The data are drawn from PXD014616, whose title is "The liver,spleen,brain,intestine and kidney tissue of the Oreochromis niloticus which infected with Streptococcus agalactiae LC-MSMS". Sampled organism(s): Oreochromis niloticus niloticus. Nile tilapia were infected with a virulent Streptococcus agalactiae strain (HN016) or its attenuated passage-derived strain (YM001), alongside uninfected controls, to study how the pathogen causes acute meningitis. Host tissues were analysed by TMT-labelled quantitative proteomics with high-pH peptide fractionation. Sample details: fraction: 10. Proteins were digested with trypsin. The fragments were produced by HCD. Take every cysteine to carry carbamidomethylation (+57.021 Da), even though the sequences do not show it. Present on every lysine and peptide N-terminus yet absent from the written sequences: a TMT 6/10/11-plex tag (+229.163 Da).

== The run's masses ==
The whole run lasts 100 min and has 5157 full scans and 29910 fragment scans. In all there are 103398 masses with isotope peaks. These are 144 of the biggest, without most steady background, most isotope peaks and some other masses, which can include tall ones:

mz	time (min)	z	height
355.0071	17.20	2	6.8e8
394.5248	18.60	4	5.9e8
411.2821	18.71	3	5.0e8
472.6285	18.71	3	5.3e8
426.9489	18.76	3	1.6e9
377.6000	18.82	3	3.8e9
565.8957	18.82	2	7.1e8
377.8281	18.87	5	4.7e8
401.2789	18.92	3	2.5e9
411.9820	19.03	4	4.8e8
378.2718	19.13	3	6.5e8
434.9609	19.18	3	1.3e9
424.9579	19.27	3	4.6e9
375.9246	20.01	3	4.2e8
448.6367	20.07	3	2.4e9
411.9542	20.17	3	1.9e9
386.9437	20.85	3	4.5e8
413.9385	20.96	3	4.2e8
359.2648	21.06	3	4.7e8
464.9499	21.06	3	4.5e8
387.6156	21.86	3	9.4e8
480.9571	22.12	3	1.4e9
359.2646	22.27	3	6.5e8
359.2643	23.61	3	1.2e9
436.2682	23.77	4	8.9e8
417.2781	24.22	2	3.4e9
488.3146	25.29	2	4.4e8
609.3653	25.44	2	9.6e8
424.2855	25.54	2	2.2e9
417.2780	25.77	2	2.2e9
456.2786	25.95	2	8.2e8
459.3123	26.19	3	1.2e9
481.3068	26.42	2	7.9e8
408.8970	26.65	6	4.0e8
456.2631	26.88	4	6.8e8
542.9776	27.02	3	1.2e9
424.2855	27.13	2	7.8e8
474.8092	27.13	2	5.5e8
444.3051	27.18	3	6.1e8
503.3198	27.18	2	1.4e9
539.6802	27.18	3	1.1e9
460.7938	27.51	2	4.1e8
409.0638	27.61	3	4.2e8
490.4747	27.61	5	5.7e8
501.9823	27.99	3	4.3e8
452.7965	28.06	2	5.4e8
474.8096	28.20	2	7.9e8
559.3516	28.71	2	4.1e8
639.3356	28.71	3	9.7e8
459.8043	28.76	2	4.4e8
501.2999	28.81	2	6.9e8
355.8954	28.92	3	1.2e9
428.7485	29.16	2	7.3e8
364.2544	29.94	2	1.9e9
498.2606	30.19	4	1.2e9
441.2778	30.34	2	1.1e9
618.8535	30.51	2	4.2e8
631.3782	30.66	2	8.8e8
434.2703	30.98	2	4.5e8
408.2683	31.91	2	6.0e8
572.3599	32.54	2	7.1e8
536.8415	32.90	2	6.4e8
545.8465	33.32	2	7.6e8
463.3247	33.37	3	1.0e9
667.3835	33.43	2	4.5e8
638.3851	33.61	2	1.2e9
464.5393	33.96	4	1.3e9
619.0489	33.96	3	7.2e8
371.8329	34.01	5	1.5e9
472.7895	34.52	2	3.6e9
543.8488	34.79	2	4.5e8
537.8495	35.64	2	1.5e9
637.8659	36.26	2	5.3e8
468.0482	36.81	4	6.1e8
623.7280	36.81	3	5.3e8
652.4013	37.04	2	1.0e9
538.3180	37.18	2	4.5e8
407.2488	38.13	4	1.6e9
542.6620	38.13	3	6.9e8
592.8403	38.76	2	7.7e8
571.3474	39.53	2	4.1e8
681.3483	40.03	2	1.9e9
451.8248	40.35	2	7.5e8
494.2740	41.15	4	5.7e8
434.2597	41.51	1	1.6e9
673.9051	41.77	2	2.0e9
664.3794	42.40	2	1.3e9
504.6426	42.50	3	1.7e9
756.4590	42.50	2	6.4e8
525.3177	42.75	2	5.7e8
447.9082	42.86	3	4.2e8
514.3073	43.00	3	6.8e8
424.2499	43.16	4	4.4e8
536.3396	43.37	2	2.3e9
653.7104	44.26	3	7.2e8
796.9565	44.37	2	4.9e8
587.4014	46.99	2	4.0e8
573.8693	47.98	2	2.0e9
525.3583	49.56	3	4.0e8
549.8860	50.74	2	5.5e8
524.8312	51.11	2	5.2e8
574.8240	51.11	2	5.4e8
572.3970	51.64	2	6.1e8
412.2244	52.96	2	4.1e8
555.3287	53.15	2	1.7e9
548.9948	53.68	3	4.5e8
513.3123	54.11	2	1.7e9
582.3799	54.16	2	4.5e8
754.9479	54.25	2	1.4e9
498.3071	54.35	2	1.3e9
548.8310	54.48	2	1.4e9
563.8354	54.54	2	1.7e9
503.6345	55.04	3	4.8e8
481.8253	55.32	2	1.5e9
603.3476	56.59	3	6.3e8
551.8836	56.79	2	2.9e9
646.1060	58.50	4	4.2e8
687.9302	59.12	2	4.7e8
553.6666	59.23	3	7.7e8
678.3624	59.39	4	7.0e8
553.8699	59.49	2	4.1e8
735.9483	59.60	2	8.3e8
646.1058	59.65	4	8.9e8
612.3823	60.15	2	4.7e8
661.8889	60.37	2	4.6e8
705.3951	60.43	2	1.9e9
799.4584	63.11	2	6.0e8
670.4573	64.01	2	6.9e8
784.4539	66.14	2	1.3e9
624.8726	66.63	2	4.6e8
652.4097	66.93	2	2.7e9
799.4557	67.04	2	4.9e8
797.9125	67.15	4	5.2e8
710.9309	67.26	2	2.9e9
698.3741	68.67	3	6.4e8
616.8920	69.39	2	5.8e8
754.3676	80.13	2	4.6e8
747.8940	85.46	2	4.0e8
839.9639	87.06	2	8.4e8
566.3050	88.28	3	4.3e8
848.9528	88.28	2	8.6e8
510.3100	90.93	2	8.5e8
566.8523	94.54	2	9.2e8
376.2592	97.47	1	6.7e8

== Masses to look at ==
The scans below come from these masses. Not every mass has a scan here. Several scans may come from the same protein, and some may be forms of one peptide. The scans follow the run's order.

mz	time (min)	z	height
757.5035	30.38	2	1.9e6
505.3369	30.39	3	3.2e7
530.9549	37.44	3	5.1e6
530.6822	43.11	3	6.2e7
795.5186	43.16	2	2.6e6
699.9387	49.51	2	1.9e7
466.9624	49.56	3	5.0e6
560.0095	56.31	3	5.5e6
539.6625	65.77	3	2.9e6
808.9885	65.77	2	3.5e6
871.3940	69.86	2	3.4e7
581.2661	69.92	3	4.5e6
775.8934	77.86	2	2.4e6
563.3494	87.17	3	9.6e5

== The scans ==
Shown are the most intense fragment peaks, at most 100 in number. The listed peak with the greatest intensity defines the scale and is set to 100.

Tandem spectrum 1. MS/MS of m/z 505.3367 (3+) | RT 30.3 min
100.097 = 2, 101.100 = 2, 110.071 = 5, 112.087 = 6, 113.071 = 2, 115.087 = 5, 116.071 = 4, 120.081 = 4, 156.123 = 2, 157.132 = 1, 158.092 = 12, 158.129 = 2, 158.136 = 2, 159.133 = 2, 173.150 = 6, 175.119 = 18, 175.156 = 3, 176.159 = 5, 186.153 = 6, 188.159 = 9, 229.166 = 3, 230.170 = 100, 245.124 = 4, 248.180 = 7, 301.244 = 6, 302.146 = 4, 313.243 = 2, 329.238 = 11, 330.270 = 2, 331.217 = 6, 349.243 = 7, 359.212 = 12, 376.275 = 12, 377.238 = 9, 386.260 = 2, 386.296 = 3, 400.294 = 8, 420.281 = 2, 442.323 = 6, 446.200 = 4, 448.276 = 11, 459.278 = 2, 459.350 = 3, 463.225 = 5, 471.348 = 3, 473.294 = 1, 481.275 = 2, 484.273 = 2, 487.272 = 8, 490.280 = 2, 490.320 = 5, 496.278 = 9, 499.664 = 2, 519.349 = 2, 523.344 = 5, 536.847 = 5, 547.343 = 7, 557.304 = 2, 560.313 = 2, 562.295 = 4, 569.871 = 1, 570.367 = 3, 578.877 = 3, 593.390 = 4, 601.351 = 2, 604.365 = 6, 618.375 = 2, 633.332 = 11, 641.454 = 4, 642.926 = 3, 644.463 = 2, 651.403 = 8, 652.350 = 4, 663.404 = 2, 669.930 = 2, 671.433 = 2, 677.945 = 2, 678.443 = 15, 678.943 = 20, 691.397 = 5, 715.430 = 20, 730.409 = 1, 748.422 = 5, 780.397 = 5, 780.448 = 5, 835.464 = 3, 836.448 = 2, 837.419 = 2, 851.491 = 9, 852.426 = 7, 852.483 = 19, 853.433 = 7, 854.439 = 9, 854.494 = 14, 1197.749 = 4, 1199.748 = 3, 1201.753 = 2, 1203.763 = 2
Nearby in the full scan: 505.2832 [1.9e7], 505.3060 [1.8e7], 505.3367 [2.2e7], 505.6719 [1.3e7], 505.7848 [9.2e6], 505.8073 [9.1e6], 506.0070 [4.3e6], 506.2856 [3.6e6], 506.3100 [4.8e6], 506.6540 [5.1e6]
Rank 1: VLKPQNK, very likely
From: ATP synthase F1 subunit epsilon (A0A669BRH2)
Ions assigned: {"tag ion": 230.170, "a1": 301.244, "b1": 329.238, "y1": 376.275, "b3(2+)": 400.294, "b2": 442.323, "y2-NH3": 473.294, "y2": 490.320, "precursor-NH3(3+)": 499.664, "y5(2+)": 536.847, "b6(2+)": 569.871, "y6(2+)": 593.390, "y3-NH3": 601.351, "y3": 618.375, "y4": 715.430}

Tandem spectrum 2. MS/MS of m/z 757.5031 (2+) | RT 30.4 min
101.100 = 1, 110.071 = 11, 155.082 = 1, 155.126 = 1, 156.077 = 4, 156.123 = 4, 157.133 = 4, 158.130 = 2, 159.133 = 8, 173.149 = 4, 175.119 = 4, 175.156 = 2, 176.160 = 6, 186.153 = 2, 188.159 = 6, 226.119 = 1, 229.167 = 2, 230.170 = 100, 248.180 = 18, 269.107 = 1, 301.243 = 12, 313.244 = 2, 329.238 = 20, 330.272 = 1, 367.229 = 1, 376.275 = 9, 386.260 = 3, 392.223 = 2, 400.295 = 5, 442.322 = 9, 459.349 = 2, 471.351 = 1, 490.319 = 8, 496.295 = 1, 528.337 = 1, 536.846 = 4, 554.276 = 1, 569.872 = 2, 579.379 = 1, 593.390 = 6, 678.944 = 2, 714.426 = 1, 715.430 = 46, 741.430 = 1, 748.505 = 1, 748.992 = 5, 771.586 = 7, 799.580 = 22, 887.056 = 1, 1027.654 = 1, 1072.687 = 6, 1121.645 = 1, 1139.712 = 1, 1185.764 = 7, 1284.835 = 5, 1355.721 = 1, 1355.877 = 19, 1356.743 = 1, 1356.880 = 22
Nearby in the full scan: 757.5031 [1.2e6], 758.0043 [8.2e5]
The same neutral mass as scan 1, at another charge and at about the same time. The peaks in common include that scan's b1, b2, b6(2+), y1, y2, y4, y5(2+) and y6(2+).
Rank 1: VLKPQNK, very likely
From: ATP synthase F1 subunit epsilon (A0A669BRH2)
Ions assigned: {"tag ion": 230.170, "a1": 301.243, "b1": 329.238, "y1": 376.275, "b2": 442.322, "y2": 490.319, "y5-NH3(2+)": 528.337, "y5(2+)": 536.846, "b6(2+)": 569.872, "y6(2+)": 593.390, "y4": 715.430, "precursor-H2O(2+)": 748.505, "precursor-NH3(2+)": 748.992, "a3": 771.586, "b3": 799.580, "y5": 1072.687, "y6": 1185.764}

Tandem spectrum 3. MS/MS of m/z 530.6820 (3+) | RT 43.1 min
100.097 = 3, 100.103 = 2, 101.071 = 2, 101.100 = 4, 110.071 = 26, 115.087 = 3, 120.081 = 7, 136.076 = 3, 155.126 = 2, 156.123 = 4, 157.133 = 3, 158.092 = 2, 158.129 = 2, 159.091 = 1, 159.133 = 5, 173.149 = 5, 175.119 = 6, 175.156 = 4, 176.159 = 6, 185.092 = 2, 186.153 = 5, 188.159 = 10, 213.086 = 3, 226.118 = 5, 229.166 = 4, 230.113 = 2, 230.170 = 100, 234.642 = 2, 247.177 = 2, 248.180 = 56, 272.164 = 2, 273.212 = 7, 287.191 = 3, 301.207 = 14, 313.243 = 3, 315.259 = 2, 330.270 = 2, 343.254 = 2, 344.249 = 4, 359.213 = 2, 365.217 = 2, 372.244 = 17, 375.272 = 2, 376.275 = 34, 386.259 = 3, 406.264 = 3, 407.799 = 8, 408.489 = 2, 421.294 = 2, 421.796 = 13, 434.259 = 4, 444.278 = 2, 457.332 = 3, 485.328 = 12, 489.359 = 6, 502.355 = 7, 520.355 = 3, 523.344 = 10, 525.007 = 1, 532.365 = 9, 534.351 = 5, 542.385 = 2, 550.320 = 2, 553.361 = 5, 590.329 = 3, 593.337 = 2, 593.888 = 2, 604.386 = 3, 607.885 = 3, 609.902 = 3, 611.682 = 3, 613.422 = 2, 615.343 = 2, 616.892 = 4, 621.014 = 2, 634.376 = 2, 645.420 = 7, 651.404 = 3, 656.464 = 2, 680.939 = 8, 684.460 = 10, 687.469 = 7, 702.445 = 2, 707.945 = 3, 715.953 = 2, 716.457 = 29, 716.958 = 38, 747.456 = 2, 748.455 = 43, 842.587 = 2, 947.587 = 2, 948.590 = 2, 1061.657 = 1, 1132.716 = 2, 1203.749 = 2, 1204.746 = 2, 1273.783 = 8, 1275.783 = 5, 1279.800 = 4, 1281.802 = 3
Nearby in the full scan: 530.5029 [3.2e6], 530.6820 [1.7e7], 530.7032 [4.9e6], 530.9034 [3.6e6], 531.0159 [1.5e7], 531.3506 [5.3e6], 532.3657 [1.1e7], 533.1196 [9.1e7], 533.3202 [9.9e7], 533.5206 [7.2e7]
Rank 1: AALKPQFK, near certain
From: ATP synthase F1 subunit epsilon (A0A669BRH2)
Ions assigned: {"Q immonium": 101.071, "F immonium": 120.081, "tag ion": 230.170, "a1": 273.212, "b1": 301.207, "a2": 344.249, "b2": 372.244, "y1": 376.275, "b4(2+)": 421.796, "a3": 457.332, "b3": 485.328, "y2": 523.344, "precursor-NH3(3+)": 525.007, "b6(2+)": 534.351, "internal ALK": 542.385, "y5(2+)": 553.361, "b7(2+)": 607.885, "y6(2+)": 609.902, "y3-NH3": 634.376, "y7(2+)": 645.420, "y3": 651.404, "y4": 748.455, "b4": 842.587}

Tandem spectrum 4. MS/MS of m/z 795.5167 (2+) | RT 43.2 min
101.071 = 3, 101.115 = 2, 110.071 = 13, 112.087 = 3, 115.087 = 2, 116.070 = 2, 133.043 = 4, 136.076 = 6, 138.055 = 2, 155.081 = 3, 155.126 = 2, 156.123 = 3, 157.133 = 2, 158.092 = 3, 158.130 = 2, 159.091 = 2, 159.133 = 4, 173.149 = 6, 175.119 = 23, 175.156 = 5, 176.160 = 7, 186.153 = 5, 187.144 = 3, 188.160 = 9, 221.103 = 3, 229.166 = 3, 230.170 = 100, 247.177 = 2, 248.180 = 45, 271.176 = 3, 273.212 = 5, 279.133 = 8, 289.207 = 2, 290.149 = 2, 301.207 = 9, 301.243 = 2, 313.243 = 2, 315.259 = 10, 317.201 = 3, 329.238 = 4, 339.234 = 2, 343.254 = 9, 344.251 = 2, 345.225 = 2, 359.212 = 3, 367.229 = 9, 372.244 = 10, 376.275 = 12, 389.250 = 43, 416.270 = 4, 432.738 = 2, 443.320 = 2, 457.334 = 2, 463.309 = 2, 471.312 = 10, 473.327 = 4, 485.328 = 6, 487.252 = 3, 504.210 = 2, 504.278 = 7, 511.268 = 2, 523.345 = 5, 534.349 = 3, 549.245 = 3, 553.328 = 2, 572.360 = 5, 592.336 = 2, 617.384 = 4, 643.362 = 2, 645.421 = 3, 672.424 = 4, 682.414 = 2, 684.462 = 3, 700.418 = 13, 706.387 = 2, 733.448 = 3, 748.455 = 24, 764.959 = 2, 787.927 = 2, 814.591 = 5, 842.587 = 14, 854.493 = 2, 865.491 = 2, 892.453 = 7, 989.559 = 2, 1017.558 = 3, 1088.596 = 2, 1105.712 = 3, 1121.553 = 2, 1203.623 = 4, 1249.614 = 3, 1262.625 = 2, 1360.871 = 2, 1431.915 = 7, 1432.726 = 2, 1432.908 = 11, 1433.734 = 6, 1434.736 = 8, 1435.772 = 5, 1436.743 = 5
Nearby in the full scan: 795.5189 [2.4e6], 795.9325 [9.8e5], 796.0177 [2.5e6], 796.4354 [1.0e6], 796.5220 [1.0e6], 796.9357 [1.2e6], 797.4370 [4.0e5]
The same neutral mass as scan 3, in a different charge state and at about the same time. Shared peaks include that scan's b2, b3, b4, b6(2+), y1, y2, y4 and y7(2+).
Rank 1: AALKPQFK, very likely
From: ATP synthase F1 subunit epsilon (A0A669BRH2)
Ions assigned: {"Q immonium": 101.071, "tag ion": 230.170, "a1": 273.212, "b1": 301.207, "a2": 344.251, "b2": 372.244, "y1": 376.275, "a3": 457.334, "b3": 485.328, "y2": 523.345, "b6(2+)": 534.349, "y7(2+)": 645.421, "y4": 748.455, "a4": 814.591, "b4": 842.587, "y5": 1105.712}

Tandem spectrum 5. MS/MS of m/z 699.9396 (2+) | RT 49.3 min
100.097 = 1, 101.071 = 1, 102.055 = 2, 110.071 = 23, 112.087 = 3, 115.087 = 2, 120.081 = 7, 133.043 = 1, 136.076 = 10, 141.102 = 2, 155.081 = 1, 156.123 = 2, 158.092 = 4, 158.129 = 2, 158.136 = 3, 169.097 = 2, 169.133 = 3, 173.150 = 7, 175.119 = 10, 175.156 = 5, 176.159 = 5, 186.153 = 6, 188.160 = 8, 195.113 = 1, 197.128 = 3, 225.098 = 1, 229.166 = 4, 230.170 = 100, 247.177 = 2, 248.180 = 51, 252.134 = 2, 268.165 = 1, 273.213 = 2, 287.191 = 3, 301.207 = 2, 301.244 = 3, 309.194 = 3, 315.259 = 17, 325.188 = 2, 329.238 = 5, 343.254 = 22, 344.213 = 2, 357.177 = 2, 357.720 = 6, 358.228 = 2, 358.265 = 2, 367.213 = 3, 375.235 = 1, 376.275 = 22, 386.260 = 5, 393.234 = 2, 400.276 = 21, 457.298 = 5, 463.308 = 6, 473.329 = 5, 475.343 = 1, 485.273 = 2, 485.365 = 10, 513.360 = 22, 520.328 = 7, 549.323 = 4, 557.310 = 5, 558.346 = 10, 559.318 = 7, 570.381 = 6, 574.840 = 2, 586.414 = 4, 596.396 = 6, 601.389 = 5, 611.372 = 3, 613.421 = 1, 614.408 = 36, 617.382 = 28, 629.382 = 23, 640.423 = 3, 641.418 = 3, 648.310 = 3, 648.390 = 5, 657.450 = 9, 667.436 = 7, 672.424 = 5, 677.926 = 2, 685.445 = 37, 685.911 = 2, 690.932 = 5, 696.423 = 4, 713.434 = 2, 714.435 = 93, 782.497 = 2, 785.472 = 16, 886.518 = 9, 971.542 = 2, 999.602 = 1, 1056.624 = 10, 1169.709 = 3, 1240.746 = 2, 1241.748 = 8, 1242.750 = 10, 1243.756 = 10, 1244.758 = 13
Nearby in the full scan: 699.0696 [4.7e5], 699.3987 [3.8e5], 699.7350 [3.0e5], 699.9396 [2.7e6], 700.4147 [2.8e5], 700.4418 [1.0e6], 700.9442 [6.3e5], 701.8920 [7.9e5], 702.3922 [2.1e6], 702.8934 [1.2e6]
Rank 1: LGLTAPPGSK, near certain
From: SH3 domain-binding glutamic acid-rich-like protein 1 (SH3BGRL, A0A669F260)
Ions assigned: {"internal AP-CO": 141.102, "internal PG": 155.081, "internal AP": 169.097, "internal PP": 195.113, "tag ion": 230.170, "internal PPG": 252.134, "a1": 315.259, "b1": 343.254, "y5(2+)": 357.720, "y1-H2O": 358.265, "y1": 376.275, "b2": 400.276, "y2": 463.308, "a3": 485.365, "b3": 513.360, "y3": 520.328, "a4": 586.414, "b4-H2O": 596.396, "b4": 614.408, "y4": 617.382, "a5": 657.450, "b5-H2O": 667.436, "b5": 685.445, "precursor-H2O(2+)": 690.932, "y5-H2O": 696.423, "y5": 714.435, "b6": 782.497, "y6": 785.472, "y7": 886.518, "y8": 999.602, "y9": 1056.624}

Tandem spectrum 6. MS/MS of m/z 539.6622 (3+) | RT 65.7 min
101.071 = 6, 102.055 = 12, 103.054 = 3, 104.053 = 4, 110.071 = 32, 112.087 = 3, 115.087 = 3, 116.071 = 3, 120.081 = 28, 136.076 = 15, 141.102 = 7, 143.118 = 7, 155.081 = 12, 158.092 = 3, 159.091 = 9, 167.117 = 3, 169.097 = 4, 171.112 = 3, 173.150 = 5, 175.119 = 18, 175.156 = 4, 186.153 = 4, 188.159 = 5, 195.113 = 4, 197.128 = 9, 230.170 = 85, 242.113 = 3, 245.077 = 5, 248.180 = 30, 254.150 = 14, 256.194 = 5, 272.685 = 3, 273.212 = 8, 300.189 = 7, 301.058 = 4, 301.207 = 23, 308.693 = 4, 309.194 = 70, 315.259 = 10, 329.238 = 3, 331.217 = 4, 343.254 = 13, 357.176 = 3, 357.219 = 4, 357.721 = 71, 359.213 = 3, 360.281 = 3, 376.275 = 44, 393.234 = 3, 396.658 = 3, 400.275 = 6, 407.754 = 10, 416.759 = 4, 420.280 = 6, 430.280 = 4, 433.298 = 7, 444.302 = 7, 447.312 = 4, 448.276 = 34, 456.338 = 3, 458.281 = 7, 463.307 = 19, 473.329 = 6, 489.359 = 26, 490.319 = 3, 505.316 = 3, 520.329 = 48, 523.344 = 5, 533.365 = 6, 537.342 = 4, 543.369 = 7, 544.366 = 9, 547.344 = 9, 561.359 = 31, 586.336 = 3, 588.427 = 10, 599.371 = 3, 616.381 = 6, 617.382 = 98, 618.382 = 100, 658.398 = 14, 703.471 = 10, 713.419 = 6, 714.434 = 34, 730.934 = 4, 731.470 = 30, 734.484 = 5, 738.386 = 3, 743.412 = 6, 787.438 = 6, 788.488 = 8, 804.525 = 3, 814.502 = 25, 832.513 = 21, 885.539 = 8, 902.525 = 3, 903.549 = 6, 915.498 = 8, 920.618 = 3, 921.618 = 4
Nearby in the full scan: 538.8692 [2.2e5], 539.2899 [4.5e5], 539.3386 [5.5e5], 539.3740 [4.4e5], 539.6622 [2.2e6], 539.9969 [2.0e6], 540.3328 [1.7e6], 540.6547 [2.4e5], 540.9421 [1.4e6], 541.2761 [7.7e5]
Relative to scan 5, this peptide measures about 218.10 Da heavier. The peaks in common include that scan's y1, y2, y3, y4, y5 and y5(2+). Moved by the same mass: that scan's b1 to 561.359 (b3 here), b2 to 618.382 (b4 here), b3 to 731.470 (b5 here), b4 to 832.513 (b6 here), b5 to 903.549 (b7 here).
Rank 1: AFLGLTAPPGSK, near certain
From: SH3 domain-binding glutamic acid-rich-like protein 1 (SH3BGRL, A0A669F260)
Ions assigned: {"F immonium": 120.081, "internal AP-CO": 141.102, "internal LG-CO": 143.118, "internal PG": 155.081, "internal PP-CO": 167.117, "internal AP": 169.097, "internal LG": 171.112, "internal PP": 195.113, "tag ion": 230.170, "internal PGS": 242.113, "a1": 273.212, "y4-H2O(2+)": 300.189, "b1": 301.207, "y4(2+)": 309.194, "y5(2+)": 357.721, "y1": 376.275, "a2": 420.280, "b2": 448.276, "y2": 463.307, "y3": 520.329, "a3": 533.365, "b3": 561.359, "y4-H2O": 599.371, "y4": 617.382, "b4": 618.382, "a5": 703.471, "y5": 714.434, "b5": 731.470, "b6-H2O": 814.502, "b6": 832.513, "b7-H2O": 885.539, "b7": 903.549}

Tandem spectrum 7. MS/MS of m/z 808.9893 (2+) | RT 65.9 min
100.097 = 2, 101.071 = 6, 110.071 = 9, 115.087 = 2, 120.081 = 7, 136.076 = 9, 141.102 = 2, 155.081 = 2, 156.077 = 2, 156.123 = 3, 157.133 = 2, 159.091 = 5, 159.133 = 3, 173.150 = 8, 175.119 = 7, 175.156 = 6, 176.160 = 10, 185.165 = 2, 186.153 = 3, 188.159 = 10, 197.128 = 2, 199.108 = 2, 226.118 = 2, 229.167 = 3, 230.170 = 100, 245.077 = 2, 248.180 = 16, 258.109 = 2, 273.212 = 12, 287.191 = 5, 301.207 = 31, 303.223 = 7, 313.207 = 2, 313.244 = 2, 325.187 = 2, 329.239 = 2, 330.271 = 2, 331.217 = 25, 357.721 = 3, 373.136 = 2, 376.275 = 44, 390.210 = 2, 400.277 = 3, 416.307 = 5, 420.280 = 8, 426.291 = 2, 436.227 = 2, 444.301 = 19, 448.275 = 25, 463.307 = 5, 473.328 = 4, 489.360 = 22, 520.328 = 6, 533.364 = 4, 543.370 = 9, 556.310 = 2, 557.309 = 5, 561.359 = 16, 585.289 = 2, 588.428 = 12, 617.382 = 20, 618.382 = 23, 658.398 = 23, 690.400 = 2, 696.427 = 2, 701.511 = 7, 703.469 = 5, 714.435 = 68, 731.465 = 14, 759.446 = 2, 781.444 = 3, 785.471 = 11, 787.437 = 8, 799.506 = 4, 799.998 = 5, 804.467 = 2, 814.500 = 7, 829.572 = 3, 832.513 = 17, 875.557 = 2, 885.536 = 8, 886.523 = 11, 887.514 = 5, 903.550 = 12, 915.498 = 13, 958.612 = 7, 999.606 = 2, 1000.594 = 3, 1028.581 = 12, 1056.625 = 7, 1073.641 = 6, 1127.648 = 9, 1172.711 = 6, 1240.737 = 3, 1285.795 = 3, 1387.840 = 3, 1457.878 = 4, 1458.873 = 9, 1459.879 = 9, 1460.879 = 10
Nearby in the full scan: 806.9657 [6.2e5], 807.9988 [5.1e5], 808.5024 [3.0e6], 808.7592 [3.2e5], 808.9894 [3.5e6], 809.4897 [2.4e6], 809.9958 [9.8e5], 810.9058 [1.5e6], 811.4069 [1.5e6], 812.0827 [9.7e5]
The same neutral mass as scan 6, at another charge and at about the same time. The peaks in common include scan 6's b5, b6, b7, y1, y2, y3, y4 and y5.
Rank 1: AFLGLTAPPGSK, near certain
From: SH3 domain-binding glutamic acid-rich-like protein 1 (SH3BGRL, A0A669F260)
Ions assigned: {"F immonium": 120.081, "internal PG": 155.081, "tag ion": 230.170, "a1": 273.212, "b1": 301.207, "y1": 376.275, "a2": 420.280, "b2": 448.275, "y2": 463.307, "y3": 520.328, "a3": 533.364, "b3": 561.359, "y4": 617.382, "b4": 618.382, "y5-H2O": 696.427, "a5": 703.469, "y5": 714.435, "b5": 731.465, "y6": 785.471, "b6-H2O": 814.500, "b6": 832.513, "a7": 875.557, "b7-H2O": 885.536, "y7": 886.523, "b7": 903.550, "y8": 999.606, "b8": 1000.594, "y9": 1056.625}

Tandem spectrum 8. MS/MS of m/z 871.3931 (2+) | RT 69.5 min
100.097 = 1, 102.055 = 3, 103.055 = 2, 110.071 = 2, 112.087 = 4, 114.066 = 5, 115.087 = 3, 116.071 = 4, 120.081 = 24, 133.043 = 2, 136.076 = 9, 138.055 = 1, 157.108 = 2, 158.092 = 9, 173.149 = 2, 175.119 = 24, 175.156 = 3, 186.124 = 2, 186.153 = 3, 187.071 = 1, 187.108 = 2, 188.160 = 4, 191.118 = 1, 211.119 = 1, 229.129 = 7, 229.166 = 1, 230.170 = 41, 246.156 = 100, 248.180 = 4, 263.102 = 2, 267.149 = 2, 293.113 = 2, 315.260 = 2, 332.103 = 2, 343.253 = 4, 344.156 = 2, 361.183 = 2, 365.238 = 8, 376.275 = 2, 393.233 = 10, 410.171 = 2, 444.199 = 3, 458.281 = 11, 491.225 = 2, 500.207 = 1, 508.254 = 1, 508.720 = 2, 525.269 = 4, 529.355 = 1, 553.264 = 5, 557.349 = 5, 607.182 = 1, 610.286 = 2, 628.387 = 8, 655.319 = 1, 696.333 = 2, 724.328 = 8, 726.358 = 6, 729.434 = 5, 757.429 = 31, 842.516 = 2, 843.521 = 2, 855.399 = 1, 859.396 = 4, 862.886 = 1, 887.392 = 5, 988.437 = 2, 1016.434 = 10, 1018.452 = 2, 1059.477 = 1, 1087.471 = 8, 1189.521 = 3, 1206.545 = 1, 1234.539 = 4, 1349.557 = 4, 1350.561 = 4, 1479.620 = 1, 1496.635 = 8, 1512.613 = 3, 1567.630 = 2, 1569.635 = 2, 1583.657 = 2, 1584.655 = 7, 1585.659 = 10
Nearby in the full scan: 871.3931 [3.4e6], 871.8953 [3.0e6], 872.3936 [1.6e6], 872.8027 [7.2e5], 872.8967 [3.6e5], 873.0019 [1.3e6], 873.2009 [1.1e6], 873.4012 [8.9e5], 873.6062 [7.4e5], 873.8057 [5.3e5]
Rank 1: YCGNYEAFFDAR, near certain
From: SH3 domain-binding glutamic acid-rich-like protein 1 (SH3BGRL, A0A669F260)
Ions assigned: {"E immonium": 102.055, "R-NH3 immonium": 112.087, "F immonium": 120.081, "C(cam) immonium": 133.043, "Y immonium": 136.076, "y1-H2O": 157.108, "y1-NH3": 158.092, "y1": 175.119, "internal DA": 187.071, "y2-NH3": 229.129, "tag ion": 230.170, "y2": 246.156, "internal FD": 263.102, "internal YE": 293.113, "internal CGN": 332.103, "y3-NH3": 344.156, "y3": 361.183, "a1": 365.238, "b1": 393.233, "internal FFD": 410.171, "y4-NH3": 491.225, "y4": 508.254, "a2": 525.269, "b2": 553.264, "b3": 610.286, "y5": 655.319, "a4": 696.333, "b4": 724.328, "y6": 726.358, "y7": 855.399, "a5": 859.396, "precursor-NH3(2+)": 862.886, "b5": 887.392, "a6": 988.437, "b6": 1016.434, "a7": 1059.477, "b7": 1087.471, "y10": 1189.521, "a8": 1206.545, "b8": 1234.539, "y11": 1349.557, "y11 iso1": 1350.561, "b10-NH3": 1479.620, "b10": 1496.635}

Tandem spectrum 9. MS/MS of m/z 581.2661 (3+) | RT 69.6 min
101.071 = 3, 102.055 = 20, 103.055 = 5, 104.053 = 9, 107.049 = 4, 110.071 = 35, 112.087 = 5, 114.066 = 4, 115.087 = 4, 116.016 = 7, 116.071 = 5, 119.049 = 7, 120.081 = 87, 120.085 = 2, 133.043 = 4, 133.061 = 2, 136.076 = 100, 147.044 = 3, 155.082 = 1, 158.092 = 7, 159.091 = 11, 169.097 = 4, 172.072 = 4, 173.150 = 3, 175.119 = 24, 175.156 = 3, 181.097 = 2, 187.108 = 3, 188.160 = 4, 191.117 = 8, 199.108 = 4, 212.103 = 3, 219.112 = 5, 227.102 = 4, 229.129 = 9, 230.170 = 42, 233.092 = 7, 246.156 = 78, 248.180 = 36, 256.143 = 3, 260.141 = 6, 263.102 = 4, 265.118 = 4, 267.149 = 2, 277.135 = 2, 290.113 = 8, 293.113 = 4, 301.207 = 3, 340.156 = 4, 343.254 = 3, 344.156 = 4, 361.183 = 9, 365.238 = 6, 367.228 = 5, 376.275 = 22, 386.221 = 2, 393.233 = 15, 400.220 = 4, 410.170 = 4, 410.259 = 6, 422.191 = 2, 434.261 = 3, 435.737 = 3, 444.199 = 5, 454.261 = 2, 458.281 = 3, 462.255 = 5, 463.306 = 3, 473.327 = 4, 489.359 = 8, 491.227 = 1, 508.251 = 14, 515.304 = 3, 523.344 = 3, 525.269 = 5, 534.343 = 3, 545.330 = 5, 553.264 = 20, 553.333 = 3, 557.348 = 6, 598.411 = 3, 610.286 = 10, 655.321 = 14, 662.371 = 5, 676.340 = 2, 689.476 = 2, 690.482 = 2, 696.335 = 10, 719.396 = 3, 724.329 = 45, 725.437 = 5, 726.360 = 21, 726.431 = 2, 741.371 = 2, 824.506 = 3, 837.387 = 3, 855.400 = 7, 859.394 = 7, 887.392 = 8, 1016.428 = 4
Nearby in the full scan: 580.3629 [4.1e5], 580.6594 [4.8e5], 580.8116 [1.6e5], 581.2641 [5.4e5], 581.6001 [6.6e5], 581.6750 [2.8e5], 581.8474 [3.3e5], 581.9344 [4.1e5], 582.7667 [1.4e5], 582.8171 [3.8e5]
The same neutral mass as scan 8, at another charge and at about the same time. Shared peaks include that scan's b6, y1, y2, y3, y4, y5, y6 and y7.
Rank 1: YCGNYEAFFDAR, near certain
From: SH3 domain-binding glutamic acid-rich-like protein 1 (SH3BGRL, A0A669F260)
Ions assigned: {"E immonium": 102.055, "R-NH3 immonium": 112.087, "F immonium": 120.081, "C(cam) immonium": 133.043, "Y immonium": 136.076, "y1-NH3": 158.092, "internal GN": 172.072, "y1": 175.119, "y3(2+)": 181.097, "internal AF-CO": 191.117, "internal AF": 219.112, "y2-NH3": 229.129, "tag ion": 230.170, "y2": 246.156, "internal FD": 263.102, "internal YE-CO": 265.118, "internal YE": 293.113, "y3-NH3": 344.156, "y3": 361.183, "a1": 365.238, "b1": 393.233, "internal FFD": 410.170, "y4-NH3": 491.227, "y4": 508.251, "a2": 525.269, "b2": 553.264, "b3": 610.286, "y5": 655.321, "a4": 696.335, "b4": 724.329, "y6": 726.360, "y7-H2O": 837.387, "y7": 855.400, "a5": 859.394, "b5": 887.392, "b6": 1016.428}

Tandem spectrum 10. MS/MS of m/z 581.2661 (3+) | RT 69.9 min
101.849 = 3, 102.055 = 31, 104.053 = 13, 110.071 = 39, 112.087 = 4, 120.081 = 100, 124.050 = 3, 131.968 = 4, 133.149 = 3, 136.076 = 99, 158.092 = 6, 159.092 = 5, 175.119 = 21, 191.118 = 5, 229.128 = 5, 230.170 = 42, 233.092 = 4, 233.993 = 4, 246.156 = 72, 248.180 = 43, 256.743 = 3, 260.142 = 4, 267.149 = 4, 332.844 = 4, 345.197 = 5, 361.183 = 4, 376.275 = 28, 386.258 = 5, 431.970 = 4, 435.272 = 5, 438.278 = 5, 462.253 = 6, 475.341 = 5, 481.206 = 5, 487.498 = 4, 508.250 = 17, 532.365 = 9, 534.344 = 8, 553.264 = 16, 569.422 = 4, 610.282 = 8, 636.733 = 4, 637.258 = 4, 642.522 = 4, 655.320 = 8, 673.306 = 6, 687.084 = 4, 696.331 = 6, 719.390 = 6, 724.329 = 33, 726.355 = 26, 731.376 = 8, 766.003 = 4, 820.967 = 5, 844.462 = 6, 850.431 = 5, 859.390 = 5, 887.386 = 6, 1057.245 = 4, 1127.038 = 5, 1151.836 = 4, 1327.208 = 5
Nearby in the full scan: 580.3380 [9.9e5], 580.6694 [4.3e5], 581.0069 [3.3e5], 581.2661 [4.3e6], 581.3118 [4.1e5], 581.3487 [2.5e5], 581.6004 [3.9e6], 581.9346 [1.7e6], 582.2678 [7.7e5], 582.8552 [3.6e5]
The same precursor as scan 9 and at about the same time. Shared peaks include scan 9's b4, b5, y1, y2, y3, y4, y5 and y6.
Rank 1: YCGNYEAFFDAR, near certain
From: SH3 domain-binding glutamic acid-rich-like protein 1 (SH3BGRL, A0A669F260)
Ions assigned: {"E immonium": 102.055, "R-NH3 immonium": 112.087, "F immonium": 120.081, "Y immonium": 136.076, "y1-NH3": 158.092, "y1": 175.119, "y2-NH3": 229.128, "tag ion": 230.170, "y2": 246.156, "y3": 361.183, "internal AFFD": 481.206, "y4": 508.250, "b2": 553.264, "b3": 610.282, "y5": 655.320, "a4": 696.331, "b4": 724.329, "y6": 726.355, "a5": 859.390, "b5": 887.386}

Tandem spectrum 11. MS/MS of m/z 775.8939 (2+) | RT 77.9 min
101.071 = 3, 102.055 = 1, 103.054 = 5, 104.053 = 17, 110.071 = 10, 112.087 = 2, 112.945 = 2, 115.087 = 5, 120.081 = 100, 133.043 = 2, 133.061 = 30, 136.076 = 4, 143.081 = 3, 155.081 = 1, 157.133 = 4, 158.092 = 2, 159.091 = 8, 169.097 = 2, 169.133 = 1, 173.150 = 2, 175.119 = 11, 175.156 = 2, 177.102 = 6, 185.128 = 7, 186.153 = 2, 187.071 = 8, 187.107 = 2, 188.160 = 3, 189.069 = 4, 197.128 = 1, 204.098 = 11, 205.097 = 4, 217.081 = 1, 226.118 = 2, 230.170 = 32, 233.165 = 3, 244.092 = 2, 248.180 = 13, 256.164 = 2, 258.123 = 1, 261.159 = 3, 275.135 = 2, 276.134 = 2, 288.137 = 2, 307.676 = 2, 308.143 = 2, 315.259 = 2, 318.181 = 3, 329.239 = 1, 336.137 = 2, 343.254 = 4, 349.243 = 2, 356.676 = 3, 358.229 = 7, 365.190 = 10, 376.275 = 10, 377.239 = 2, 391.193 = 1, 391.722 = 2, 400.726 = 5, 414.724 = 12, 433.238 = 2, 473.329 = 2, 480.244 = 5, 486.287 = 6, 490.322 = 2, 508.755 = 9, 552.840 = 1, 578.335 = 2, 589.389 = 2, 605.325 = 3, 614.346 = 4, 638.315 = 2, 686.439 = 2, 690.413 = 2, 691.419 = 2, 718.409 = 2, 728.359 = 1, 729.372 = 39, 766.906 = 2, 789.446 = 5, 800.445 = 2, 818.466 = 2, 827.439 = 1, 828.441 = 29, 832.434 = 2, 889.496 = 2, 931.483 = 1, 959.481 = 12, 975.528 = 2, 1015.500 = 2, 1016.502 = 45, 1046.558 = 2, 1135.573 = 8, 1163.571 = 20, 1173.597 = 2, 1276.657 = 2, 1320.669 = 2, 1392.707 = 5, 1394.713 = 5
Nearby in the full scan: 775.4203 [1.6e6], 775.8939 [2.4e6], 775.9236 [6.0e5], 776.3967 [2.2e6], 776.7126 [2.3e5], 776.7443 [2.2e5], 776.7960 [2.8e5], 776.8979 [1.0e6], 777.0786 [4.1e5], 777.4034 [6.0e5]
Rank 1: QQQDVMGFLAAN, near certain
From: SH3 domain-binding glutamic acid-rich-like protein 1 (SH3BGRL, A0A669F260)
Ions assigned: {"Q immonium": 101.071, "M immonium": 104.053, "internal AA-CO": 115.087, "F immonium": 120.081, "y1": 133.061, "internal AA": 143.081, "internal LA-CO": 157.133, "internal GF-CO": 177.102, "internal LA": 185.128, "y2-NH3": 187.071, "internal MG": 189.069, "y2": 204.098, "internal GF": 205.097, "tag ion": 230.170, "internal FL-CO": 233.165, "internal QD": 244.092, "internal LAA": 256.164, "internal FL": 261.159, "y3": 275.135, "internal VMG": 288.137, "internal GFL": 318.181, "internal MGF": 336.137, "b1": 358.229, "b2": 486.287, "b3": 614.346, "b4": 729.372, "a5": 800.445, "b5": 828.441, "a6": 931.483, "b6": 959.481, "b7": 1016.502, "a8": 1135.573, "b8": 1163.571, "b9": 1276.657}

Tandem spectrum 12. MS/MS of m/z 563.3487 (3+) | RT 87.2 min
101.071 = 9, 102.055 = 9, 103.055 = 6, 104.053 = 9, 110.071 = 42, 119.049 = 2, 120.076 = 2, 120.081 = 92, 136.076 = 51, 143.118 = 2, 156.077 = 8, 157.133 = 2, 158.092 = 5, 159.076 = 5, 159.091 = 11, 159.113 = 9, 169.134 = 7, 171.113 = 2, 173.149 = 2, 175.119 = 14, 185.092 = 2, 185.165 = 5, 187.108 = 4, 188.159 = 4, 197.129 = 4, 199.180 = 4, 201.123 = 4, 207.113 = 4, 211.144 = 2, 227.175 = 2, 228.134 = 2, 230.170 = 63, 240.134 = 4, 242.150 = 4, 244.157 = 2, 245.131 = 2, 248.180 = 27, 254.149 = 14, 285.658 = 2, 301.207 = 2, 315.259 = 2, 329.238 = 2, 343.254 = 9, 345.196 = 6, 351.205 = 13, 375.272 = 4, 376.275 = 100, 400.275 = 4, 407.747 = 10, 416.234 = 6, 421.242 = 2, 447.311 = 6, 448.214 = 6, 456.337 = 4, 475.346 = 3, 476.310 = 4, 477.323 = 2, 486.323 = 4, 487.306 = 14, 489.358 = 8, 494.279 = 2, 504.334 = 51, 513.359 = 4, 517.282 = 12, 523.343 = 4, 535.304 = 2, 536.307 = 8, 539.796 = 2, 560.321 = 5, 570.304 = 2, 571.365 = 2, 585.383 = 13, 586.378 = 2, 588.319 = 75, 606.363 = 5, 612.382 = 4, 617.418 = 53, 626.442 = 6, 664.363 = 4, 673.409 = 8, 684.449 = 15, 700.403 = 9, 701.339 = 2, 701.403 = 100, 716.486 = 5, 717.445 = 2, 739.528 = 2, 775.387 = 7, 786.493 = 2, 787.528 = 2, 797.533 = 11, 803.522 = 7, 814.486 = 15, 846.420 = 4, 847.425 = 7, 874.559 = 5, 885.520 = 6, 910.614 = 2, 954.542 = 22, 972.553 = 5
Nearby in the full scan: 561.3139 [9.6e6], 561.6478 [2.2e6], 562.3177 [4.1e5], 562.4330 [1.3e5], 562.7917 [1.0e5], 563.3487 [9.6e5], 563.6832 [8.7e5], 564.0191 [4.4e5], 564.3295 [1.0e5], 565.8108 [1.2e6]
Rank 1: DATALLASVLQK, near certain
From: Renin receptor (ATP6AP2, A0A669DRU2)
Ions assigned: {"Q immonium": 101.071, "internal AS": 159.076, "internal SV-CO": 159.113, "internal SV": 187.108, "internal LL-CO": 199.180, "internal LL": 227.175, "tag ion": 230.170, "internal LQ": 242.150, "y2-NH3(2+)": 244.157, "b1": 345.196, "y1": 376.275, "b2": 416.234, "y2-H2O": 486.323, "y2-NH3": 487.306, "y2": 504.334, "b3": 517.282, "a4": 560.321, "b4-H2O": 570.304, "y9(2+)": 586.378, "b4": 588.319, "y3": 617.418, "a5": 673.409, "b5": 701.403, "y4": 716.486, "y5-NH3": 786.493, "y5": 803.522, "b6": 814.486, "y6": 874.559, "b7": 885.520, "b8-H2O": 954.542, "b8": 972.553}

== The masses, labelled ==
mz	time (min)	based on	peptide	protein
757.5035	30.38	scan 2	VLKPQNK	ATP synthase F1 subunit epsilon (A0A669BRH2)
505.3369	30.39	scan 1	VLKPQNK	ATP synthase F1 subunit epsilon (A0A669BRH2)
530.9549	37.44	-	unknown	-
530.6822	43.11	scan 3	AALKPQFK	ATP synthase F1 subunit epsilon (A0A669BRH2)
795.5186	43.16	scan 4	AALKPQFK	ATP synthase F1 subunit epsilon (A0A669BRH2)
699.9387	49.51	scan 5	LGLTAPPGSK	SH3BGRL
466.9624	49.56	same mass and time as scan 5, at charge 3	LGLTAPPGSK	SH3BGRL
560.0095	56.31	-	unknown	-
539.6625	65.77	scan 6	AFLGLTAPPGSK	SH3BGRL
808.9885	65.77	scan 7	AFLGLTAPPGSK	SH3BGRL
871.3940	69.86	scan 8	YCGNYEAFFDAR	SH3BGRL
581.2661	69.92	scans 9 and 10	YCGNYEAFFDAR	SH3BGRL
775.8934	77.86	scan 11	QQQDVMGFLAAN	SH3BGRL
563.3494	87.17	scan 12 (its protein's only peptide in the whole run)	DATALLASVLQK	ATP6AP2 (rests on one peptide)

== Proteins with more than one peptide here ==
- Scans 1, 2, 3 and 4: 2 peptides of ATP synthase F1 subunit epsilon (A0A669BRH2). These scans cover residues 25-32 and 45-51 of its 72 residues.
- Scans 5, 6, 7, 8, 9, 10 and 11: 4 peptides of SH3 domain-binding glutamic acid-rich-like protein 1 (SH3BGRL, A0A669F260). These scans cover residues 17-28, 73-84 and 91-102 of its 114 residues.